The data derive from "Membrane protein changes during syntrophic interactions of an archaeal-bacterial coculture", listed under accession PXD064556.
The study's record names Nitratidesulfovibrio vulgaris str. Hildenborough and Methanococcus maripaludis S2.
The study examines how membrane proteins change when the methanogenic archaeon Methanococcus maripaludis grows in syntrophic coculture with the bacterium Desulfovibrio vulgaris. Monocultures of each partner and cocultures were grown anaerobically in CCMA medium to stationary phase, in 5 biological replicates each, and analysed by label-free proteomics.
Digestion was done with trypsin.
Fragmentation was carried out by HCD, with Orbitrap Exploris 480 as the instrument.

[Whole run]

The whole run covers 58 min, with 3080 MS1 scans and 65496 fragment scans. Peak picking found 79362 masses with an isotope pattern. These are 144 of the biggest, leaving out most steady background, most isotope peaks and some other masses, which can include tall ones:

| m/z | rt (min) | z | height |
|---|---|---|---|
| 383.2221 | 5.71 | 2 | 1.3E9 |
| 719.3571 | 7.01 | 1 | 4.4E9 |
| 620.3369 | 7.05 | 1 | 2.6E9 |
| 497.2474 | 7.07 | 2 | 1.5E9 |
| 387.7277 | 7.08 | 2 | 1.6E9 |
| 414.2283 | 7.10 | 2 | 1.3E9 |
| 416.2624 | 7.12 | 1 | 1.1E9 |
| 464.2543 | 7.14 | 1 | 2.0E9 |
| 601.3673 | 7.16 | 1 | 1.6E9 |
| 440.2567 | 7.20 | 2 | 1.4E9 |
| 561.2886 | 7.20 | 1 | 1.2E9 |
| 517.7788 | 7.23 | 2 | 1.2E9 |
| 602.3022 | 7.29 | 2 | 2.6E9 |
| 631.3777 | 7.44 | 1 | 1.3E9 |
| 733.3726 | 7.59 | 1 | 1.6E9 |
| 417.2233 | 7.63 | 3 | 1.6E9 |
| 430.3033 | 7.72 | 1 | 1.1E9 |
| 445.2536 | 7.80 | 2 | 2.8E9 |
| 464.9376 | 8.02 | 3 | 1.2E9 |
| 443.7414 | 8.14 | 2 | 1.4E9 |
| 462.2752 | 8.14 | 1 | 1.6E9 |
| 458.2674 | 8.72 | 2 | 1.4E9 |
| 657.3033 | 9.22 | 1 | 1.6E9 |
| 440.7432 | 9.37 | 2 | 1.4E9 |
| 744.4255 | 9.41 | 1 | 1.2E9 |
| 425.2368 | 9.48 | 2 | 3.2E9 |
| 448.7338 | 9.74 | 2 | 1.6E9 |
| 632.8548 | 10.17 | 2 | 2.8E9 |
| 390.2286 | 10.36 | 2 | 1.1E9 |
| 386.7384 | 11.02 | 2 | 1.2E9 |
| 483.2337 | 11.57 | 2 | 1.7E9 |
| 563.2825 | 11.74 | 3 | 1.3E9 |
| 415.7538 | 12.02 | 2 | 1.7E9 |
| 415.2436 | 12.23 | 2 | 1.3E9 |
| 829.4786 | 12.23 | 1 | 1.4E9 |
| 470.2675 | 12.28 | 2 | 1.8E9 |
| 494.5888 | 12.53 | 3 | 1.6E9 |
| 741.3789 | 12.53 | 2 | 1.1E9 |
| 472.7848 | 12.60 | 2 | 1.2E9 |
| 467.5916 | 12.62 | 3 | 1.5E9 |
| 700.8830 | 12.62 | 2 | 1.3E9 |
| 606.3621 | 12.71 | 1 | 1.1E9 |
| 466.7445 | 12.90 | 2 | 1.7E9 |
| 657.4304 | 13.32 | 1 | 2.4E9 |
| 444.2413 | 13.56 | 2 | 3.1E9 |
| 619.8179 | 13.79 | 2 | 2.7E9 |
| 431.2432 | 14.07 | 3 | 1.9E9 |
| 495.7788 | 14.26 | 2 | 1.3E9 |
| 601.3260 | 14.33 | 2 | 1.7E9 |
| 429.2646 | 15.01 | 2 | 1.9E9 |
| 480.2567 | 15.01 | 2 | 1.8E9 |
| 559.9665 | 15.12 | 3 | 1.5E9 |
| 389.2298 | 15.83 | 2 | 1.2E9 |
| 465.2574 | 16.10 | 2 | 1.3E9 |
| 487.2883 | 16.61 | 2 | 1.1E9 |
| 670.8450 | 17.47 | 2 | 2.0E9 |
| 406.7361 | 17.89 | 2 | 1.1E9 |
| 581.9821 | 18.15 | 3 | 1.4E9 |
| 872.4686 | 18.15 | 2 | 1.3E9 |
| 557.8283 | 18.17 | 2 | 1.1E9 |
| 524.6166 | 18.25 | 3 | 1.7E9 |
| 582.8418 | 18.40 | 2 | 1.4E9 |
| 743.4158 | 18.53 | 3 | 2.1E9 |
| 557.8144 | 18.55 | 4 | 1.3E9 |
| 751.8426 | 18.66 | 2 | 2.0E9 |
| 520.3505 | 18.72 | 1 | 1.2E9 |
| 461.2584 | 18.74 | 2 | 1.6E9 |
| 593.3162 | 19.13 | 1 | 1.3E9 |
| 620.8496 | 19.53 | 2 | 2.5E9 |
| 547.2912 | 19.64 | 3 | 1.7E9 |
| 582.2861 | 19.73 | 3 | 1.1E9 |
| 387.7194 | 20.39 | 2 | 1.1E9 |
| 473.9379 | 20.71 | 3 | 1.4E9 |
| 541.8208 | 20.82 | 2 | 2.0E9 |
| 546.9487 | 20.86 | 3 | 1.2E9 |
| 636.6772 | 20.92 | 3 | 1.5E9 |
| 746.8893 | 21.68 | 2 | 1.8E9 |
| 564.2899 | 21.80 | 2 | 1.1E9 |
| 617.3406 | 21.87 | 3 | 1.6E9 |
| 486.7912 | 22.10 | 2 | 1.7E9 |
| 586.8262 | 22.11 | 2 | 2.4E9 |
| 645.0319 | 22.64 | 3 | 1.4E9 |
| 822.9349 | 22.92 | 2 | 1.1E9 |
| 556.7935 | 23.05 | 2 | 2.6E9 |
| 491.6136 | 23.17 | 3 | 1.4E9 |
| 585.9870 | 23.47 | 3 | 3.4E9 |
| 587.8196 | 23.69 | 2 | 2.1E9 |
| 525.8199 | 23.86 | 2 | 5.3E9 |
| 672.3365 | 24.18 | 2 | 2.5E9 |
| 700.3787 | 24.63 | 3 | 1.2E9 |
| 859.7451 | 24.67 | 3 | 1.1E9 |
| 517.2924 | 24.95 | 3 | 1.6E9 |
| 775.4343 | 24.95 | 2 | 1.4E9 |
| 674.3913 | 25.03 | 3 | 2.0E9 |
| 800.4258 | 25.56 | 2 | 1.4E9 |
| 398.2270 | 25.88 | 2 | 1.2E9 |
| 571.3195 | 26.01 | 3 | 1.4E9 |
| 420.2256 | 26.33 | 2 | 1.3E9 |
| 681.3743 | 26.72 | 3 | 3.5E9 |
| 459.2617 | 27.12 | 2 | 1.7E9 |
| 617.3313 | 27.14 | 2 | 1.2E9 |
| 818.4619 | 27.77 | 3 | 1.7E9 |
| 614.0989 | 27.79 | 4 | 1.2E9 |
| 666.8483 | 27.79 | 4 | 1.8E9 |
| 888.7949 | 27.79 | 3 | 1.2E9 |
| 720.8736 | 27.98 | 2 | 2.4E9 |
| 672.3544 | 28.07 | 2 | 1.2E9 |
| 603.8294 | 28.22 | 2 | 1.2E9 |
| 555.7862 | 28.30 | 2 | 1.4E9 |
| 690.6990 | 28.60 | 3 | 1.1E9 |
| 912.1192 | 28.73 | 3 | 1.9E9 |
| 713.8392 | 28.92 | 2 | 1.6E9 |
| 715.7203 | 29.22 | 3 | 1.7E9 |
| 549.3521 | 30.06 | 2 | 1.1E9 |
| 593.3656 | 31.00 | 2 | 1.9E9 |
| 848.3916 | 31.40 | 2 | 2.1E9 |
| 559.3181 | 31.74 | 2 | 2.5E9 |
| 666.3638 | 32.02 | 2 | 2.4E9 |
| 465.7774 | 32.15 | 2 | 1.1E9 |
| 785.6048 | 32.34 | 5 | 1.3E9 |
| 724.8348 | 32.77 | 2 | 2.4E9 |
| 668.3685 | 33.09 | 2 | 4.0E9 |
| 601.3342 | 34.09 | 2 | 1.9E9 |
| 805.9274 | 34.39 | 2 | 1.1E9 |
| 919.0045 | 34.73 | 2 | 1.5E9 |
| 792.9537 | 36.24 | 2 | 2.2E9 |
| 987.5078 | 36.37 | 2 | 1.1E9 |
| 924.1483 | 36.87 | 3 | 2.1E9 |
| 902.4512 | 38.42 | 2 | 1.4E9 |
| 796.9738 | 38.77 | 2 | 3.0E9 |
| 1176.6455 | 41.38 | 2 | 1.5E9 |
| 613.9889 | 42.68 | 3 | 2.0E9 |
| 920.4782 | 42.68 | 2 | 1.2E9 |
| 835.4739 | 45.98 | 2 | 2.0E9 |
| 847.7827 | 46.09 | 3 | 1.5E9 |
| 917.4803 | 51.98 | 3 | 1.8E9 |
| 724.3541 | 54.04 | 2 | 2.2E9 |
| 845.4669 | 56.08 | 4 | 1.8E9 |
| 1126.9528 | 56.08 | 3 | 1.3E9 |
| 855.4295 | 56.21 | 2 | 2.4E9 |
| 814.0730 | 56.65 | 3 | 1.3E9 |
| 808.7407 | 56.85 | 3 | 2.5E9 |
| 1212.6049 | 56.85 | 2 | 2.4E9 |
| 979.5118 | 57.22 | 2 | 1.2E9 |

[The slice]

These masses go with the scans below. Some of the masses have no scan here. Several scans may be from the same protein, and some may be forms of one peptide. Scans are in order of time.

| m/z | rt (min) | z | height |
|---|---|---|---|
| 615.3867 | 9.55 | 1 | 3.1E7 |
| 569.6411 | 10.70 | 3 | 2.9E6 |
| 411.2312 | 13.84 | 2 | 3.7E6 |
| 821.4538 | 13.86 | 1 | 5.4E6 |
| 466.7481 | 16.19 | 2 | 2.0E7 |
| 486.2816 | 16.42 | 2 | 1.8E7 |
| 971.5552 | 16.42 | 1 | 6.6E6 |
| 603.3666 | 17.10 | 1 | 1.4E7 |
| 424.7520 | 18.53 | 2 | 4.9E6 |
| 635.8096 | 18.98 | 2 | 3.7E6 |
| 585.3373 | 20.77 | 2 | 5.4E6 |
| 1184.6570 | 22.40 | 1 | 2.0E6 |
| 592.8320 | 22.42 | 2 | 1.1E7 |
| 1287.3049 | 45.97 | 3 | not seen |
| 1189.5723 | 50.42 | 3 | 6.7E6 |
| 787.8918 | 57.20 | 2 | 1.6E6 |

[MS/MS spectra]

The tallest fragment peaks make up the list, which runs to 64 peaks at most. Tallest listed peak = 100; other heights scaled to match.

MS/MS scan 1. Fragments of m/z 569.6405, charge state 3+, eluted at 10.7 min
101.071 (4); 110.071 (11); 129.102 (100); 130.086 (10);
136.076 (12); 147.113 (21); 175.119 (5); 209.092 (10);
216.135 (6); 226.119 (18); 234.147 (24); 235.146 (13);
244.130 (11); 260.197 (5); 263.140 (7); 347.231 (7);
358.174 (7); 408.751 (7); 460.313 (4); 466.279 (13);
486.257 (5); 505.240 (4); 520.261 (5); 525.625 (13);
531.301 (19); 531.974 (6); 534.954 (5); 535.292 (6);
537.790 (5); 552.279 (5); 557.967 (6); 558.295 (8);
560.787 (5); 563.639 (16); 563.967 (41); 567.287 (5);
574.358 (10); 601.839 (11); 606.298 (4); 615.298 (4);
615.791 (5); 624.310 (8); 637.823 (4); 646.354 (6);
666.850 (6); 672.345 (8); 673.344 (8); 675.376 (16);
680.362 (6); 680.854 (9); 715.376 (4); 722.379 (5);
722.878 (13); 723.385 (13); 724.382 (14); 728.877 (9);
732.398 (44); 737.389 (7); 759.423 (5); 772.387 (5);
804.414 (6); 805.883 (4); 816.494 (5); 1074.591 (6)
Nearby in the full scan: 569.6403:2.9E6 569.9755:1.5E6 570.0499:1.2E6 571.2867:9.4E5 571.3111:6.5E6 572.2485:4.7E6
Likeliest peptide: DKNFKEENKNILSK (near certain)
Protein: Uncharacterized protein (MMP0173, Q6M0U5)
Peak labels: {"129.102": "y1-H2O", "130.086": "y1-NH3", "147.113": "y1", "216.135": "a2", "226.119": "b2-H2O", "234.147": "y2", "244.130": "b2", "347.231": "y3", "358.174": "b3", "408.751": "y7 2+", "460.313": "y4", "505.240": "b4", "531.301": "y13 3+", "537.790": "y9 2+", "563.639": "prec-H2O 3+", "563.967": "prec-NH3 3+", "567.287": "b9 2+", "574.358": "y5", "601.839": "y10 2+", "615.298": "b10-H2O 2+", "615.791": "b10-NH3 2+", "624.310": "b10 2+", "666.850": "y11-NH3 2+", "672.345": "b11-NH3 2+", "675.376": "y11 2+", "680.854": "b11 2+", "723.385": "y12-H2O 2+", "728.877": "b12-NH3 2+", "732.398": "y12 2+", "737.389": "b12 2+", "772.387": "b13-NH3 2+", "816.494": "y7", "1074.591": "y9"}

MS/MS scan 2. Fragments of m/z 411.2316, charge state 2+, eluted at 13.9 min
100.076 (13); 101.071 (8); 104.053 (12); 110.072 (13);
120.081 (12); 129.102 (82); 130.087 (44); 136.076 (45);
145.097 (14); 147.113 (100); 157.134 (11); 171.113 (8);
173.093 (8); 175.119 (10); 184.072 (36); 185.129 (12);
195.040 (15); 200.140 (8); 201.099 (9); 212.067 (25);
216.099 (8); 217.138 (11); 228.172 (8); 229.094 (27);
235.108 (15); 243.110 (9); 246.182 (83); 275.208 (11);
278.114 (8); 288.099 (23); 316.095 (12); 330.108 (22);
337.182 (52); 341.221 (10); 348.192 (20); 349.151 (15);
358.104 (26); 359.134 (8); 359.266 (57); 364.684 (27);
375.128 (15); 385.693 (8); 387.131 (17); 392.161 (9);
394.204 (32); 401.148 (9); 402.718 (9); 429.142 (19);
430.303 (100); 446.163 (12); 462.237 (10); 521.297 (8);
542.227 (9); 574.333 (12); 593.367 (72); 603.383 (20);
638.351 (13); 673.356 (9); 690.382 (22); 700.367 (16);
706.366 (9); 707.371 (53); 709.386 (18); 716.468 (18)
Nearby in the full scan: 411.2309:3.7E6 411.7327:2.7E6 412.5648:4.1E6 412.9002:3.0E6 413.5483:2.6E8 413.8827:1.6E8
Likeliest peptide: NNYAIVK (near certain)
Protein: Uncharacterized protein (MMP0173, Q6M0U5)
Peak labels: {"129.102": "y1-H2O", "130.087": "y1-NH3", "136.076": "imm Y", "147.113": "y1", "157.134": "internal-AI-CO", "185.129": "internal-AI", "201.099": "a2", "212.067": "b2-NH3", "228.172": "y2-H2O", "229.094": "b2", "235.108": "internal-YA", "246.182": "y2", "278.114": "internal-NY", "348.192": "internal-YAI", "349.151": "internal-NYA", "359.266": "y3", "375.128": "b3-NH3", "392.161": "b3", "402.718": "prec-NH3 2+", "430.303": "y4", "462.237": "internal-NYAI", "593.367": "y5", "690.382": "y6-NH3"}

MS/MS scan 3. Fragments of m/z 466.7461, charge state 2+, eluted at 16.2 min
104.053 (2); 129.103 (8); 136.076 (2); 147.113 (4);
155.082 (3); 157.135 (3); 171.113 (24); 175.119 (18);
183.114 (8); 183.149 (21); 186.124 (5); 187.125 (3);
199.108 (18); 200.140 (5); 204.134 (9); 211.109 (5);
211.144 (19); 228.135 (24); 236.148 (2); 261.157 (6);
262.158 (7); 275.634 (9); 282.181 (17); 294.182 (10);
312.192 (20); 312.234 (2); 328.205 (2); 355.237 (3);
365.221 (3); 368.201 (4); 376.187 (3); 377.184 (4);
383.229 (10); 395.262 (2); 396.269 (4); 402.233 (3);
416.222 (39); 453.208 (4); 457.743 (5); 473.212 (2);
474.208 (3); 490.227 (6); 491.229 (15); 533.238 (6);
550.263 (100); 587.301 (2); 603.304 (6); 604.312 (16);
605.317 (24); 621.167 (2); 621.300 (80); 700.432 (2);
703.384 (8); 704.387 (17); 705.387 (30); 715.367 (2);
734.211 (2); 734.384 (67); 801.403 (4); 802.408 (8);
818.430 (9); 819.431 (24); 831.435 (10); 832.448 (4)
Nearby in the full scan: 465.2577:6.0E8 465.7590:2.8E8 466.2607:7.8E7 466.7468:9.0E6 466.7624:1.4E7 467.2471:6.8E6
Likeliest peptide: TPLAPYDR (near certain)
Protein: Energy-converting hydrogenase A subunit F (ehaF, Q6LX99)
Peak labels: {"136.076": "imm Y", "171.113": "a2", "175.119": "y1", "183.149": "internal-PL-CO", "199.108": "b2", "211.144": "internal-PL", "275.634": "y4 2+", "282.181": "internal-PLA", "294.182": "b3-H2O", "312.192": "b3", "365.221": "b4-H2O", "383.229": "b4", "416.222": "y7 2+", "453.208": "y3", "457.743": "prec-H2O 2+", "533.238": "y4-NH3", "550.263": "y4", "621.300": "y5", "734.384": "y6", "831.435": "y7"}

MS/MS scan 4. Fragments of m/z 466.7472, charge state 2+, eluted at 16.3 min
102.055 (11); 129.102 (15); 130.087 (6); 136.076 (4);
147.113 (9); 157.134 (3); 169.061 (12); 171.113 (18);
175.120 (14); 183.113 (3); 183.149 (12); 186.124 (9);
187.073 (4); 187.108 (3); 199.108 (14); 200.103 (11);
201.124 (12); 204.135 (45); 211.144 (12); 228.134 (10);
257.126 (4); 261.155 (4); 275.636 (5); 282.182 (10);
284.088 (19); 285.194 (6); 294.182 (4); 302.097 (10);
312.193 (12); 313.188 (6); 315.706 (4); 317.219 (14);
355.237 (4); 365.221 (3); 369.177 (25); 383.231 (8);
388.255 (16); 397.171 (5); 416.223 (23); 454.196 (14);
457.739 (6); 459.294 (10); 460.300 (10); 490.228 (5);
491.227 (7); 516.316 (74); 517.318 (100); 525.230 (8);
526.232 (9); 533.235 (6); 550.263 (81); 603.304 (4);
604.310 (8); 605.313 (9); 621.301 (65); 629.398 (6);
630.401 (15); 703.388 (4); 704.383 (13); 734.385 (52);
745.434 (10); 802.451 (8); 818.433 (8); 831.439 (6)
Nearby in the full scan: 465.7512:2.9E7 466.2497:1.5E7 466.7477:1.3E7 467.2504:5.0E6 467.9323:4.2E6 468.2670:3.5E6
The same precursor as scan 3 and at about the same time. Recurring here: that scan's b4, y1, y4, y4 2+, y5, y6, y7 and y7 2+.
Likeliest peptide: TPLAPYDR (near certain)
Protein: Energy-converting hydrogenase A subunit F (ehaF, Q6LX99)
Peak labels: {"136.076": "imm Y", "171.113": "a2", "175.120": "y1", "199.108": "b2", "275.636": "y4 2+", "282.182": "internal-PLA", "294.182": "b3-H2O", "312.193": "b3", "355.237": "a4", "365.221": "b4-H2O", "383.231": "b4", "416.223": "y7 2+", "457.739": "prec-H2O 2+", "533.235": "y4-NH3", "550.263": "y4", "621.301": "y5", "734.385": "y6", "831.439": "y7"}
Likely co-fragmented peptide: EGDIGAAIGK/2 at m/z 465.75, with y1 147.113, b2 187.073, y2 204.135, b3 302.097, y3 317.219, y4 388.255, y5 459.294, y6 516.316, y7 629.398

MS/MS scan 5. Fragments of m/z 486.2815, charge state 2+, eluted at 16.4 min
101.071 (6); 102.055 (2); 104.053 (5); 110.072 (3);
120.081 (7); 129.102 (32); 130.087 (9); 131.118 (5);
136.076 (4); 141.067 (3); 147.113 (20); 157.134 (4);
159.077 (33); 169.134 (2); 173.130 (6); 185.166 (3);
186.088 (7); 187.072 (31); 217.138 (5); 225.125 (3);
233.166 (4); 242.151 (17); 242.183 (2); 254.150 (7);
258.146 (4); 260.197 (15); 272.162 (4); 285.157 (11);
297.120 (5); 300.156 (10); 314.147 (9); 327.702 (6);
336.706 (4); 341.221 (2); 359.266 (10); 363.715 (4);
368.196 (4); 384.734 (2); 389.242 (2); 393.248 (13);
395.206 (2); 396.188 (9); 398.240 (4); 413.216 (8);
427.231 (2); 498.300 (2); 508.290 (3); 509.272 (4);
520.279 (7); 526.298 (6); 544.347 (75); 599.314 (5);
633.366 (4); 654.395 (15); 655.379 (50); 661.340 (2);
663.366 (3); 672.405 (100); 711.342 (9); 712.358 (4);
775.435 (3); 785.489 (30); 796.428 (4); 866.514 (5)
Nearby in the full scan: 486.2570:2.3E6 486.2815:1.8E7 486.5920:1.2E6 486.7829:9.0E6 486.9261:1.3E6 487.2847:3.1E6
Likeliest peptide: DAIQGQVLK (near certain)
Protein: Energy-converting hydrogenase A subunit F (ehaF, Q6LX99)
Peak labels: {"101.071": "imm Q", "129.102": "y1-H2O", "130.087": "y1-NH3", "147.113": "y1", "159.077": "a2", "186.088": "internal-QG", "187.072": "b2", "242.151": "internal-IQ", "260.197": "y2", "272.162": "a3", "285.157": "internal-GQV", "300.156": "b3", "314.147": "internal-QGQ", "336.706": "y6 2+", "341.221": "internal-QVL", "359.266": "y3", "384.734": "y7-NH3 2+", "393.248": "y7 2+", "398.240": "internal-GQVL", "413.216": "internal-QGQV", "427.231": "internal-IQGQ", "544.347": "y5", "655.379": "y6-NH3", "672.405": "y6", "712.358": "b7", "785.489": "y7"}

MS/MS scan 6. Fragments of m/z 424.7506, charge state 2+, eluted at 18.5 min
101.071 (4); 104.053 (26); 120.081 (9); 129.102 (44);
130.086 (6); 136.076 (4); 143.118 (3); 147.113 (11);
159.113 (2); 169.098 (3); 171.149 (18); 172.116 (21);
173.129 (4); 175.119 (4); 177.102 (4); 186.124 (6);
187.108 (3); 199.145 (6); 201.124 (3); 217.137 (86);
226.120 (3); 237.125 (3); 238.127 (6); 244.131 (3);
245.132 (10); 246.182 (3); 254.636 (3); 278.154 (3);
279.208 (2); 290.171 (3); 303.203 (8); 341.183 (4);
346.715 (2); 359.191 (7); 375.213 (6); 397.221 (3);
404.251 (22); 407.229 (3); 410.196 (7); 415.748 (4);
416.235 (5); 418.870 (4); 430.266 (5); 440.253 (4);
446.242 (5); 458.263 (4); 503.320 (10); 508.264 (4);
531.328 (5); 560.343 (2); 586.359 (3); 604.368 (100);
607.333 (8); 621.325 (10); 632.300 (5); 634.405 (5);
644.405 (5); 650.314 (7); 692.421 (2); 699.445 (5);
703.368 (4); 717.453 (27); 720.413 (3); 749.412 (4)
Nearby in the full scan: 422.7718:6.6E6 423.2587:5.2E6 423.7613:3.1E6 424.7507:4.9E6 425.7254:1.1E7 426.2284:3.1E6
Likeliest peptide: MITVTGVK (near certain)
Protein: Uncharacterized protein (MMP0173, Q6M0U5)
Peak labels: {"104.053": "imm M", "129.102": "y1-H2O", "130.086": "y1-NH3", "147.113": "y1", "173.129": "internal-TV-CO", "201.124": "internal-TV", "217.137": "a2", "245.132": "b2", "246.182": "y2", "303.203": "y3", "359.191": "internal-TVTG", "404.251": "y4", "415.748": "prec-H2O 2+", "416.235": "prec-NH3 2+", "503.320": "y5", "586.359": "y6-H2O", "604.368": "y6", "699.445": "y7-H2O", "717.453": "y7"}

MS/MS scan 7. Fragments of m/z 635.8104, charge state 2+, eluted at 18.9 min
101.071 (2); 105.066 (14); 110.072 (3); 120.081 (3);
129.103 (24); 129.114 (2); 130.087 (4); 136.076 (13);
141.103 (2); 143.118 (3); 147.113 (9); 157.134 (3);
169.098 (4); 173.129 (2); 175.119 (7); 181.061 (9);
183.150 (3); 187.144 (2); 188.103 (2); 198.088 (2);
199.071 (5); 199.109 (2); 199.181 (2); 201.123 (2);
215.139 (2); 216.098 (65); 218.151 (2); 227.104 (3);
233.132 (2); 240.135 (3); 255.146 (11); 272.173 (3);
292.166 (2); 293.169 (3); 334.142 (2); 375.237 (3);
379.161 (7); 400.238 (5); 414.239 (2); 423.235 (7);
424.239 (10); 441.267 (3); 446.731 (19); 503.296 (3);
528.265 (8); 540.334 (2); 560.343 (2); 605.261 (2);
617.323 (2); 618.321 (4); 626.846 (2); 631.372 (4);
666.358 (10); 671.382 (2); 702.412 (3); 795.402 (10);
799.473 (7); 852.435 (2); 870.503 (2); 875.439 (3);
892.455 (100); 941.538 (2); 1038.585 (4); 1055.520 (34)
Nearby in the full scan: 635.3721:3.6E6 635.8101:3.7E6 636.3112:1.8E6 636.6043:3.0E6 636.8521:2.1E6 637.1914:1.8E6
Likeliest peptide: SQYPEYQSIR (near certain)
Protein: Energy-converting hydrogenase A subunit F (ehaF, Q6LX99)
Peak labels: {"101.071": "imm Q", "129.114": "imm R", "136.076": "imm Y", "173.129": "internal-SI-CO", "175.119": "y1", "188.103": "a2", "198.088": "b2-H2O", "199.071": "b2-NH3", "199.109": "internal-PE-CO", "201.123": "internal-SI", "216.098": "b2", "227.104": "internal-PE", "375.237": "y3", "379.161": "b3", "446.731": "y7 2+", "503.296": "y4", "528.265": "y8 2+", "605.261": "b5", "666.358": "y5", "795.402": "y6", "892.455": "y7", "1055.520": "y8"}

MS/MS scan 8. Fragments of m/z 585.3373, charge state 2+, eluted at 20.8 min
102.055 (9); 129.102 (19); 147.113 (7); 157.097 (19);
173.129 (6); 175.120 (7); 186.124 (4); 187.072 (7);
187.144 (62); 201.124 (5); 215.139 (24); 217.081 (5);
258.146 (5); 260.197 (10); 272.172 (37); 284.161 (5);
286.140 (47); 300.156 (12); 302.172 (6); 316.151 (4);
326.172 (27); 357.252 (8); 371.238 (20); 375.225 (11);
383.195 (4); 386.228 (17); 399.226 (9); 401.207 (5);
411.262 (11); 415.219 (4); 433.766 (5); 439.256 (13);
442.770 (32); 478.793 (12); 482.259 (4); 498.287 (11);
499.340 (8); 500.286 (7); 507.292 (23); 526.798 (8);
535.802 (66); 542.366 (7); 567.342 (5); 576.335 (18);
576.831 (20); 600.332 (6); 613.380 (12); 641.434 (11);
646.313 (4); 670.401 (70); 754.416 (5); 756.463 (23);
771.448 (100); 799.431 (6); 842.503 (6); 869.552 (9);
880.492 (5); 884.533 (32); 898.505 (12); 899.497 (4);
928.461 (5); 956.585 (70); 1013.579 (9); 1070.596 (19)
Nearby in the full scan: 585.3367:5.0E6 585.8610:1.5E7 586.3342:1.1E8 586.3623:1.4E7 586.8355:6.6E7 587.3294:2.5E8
Likeliest peptide: unknown
Part of the spectrum fits: TISIDVGKPIK/2 at m/z 585.86, with y1 147.113, b2 215.139, y2 260.197, b3 302.172, y3 357.252, y5 542.366, y6 641.434, y7 756.463

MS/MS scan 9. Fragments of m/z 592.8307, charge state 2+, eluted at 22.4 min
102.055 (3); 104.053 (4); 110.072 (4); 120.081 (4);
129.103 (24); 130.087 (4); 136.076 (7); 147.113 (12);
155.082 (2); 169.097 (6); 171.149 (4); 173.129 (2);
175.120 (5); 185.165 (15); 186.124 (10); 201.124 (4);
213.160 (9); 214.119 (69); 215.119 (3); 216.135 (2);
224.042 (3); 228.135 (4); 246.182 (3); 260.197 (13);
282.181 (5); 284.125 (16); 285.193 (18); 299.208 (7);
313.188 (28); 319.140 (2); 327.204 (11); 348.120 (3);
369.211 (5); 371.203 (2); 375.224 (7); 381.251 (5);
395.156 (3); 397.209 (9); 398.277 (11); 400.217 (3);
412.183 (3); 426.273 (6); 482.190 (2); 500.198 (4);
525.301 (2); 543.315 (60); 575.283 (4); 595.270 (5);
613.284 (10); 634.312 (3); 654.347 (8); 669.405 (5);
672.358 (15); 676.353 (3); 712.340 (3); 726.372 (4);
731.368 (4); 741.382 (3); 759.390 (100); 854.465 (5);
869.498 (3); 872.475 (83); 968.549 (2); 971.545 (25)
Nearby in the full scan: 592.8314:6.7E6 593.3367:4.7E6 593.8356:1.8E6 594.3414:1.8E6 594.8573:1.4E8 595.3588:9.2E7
Likeliest peptide: GGVVLSEPADIK (near certain)
Protein: Energy-converting hydrogenase A subunit F (ehaF, Q6LX99)
Peak labels: {"102.055": "imm E", "129.103": "y1-H2O", "130.087": "y1-NH3", "147.113": "y1", "169.097": "internal-PA", "173.129": "internal-LS-CO", "185.165": "internal-VL-CO", "186.124": "a3", "201.124": "internal-LS", "213.160": "internal-VL", "214.119": "b3", "260.197": "y2", "284.125": "internal-PAD", "285.193": "a4", "313.188": "b4", "375.224": "y3", "397.209": "internal-PADI", "398.277": "a5", "426.273": "b5", "525.301": "y5-H2O", "543.315": "y5", "654.347": "y6-H2O", "672.358": "y6", "741.382": "y7-H2O", "759.390": "y7", "854.465": "y8-H2O", "872.475": "y8", "971.545": "y9"}

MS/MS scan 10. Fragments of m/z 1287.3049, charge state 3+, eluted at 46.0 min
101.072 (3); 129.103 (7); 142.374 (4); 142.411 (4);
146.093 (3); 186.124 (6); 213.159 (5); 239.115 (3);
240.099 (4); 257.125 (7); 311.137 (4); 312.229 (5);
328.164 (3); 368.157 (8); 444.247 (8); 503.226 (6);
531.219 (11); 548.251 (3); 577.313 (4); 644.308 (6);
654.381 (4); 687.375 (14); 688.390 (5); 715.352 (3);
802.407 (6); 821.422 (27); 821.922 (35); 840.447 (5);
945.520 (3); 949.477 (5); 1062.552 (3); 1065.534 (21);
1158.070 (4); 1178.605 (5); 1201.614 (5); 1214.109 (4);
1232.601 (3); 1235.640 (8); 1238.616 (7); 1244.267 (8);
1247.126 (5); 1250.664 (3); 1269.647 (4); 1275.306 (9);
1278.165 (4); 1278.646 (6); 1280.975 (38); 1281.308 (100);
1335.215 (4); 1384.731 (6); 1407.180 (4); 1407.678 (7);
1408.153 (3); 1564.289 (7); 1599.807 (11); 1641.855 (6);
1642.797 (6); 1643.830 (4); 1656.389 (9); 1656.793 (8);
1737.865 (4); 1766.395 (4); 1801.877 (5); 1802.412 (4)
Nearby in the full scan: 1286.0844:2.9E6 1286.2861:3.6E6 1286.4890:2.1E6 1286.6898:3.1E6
Likeliest peptide: no peptide assigned

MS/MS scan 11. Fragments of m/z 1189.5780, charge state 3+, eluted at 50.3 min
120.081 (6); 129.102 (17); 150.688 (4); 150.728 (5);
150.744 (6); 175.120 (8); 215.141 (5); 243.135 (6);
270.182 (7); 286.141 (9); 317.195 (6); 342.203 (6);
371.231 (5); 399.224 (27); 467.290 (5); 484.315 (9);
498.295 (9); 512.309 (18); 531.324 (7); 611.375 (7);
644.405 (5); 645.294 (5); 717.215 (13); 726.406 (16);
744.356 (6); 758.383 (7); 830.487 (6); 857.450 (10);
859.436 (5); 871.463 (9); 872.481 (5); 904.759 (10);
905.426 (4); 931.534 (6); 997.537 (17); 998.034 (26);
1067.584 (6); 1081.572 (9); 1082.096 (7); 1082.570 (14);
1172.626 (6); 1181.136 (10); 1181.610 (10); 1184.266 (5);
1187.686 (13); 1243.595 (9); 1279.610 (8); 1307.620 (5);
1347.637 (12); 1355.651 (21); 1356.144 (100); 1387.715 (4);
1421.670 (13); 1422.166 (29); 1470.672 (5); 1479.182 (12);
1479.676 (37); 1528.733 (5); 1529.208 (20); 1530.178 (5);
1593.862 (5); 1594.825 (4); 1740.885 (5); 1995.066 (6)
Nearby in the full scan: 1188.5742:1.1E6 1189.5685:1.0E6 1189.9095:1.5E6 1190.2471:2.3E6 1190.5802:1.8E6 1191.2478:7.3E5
Likeliest peptide: no reliable match

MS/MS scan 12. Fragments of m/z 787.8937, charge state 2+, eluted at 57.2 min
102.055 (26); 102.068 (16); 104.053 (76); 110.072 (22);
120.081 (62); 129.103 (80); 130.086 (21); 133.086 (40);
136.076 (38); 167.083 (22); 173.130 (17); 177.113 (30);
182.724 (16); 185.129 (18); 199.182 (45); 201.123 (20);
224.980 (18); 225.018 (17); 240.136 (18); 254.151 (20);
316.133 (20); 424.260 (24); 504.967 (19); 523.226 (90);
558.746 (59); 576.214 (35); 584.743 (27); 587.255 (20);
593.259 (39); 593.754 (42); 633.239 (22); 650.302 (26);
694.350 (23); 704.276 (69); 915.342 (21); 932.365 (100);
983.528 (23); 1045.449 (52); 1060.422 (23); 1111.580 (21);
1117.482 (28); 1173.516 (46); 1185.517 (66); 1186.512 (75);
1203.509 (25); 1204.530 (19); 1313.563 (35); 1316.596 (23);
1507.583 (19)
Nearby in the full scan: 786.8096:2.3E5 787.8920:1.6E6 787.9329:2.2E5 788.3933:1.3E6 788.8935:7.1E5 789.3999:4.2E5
Likeliest peptide: no reliable match

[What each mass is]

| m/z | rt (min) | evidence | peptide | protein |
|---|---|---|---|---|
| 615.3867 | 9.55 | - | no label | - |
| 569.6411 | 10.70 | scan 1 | DKNFKEENKNILSK | Uncharacterized protein (Q6M0U5) |
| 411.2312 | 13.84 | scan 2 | NNYAIVK | Uncharacterized protein (Q6M0U5) |
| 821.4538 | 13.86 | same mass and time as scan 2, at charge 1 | NNYAIVK | Uncharacterized protein (Q6M0U5) |
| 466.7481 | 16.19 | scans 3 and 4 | TPLAPYDR | ehaF |
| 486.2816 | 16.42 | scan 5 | DAIQGQVLK | ehaF |
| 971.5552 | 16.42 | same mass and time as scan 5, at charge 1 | DAIQGQVLK | ehaF |
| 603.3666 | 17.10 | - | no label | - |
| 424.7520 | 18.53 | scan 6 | MITVTGVK | Uncharacterized protein (Q6M0U5) |
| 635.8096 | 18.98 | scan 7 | SQYPEYQSIR | ehaF |
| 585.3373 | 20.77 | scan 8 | no label | - |
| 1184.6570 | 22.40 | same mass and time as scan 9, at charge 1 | GGVVLSEPADIK | ehaF |
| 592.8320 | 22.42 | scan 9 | GGVVLSEPADIK | ehaF |
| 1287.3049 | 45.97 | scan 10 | no label | - |
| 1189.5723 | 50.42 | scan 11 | no label | - |
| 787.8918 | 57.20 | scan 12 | no label | - |

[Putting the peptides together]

- Scans 1, 2 and 6: 3 peptides of Uncharacterized protein (MMP0173, Q6M0U5). These scans cover residues 36-49, 101-108 and 296-302 of its 400 residues.
- Scans 3, 4, 5, 7 and 9: 4 peptides of Energy-converting hydrogenase A subunit F (ehaF, Q6LX99). These scans cover residues 48-86 of its 157 residues.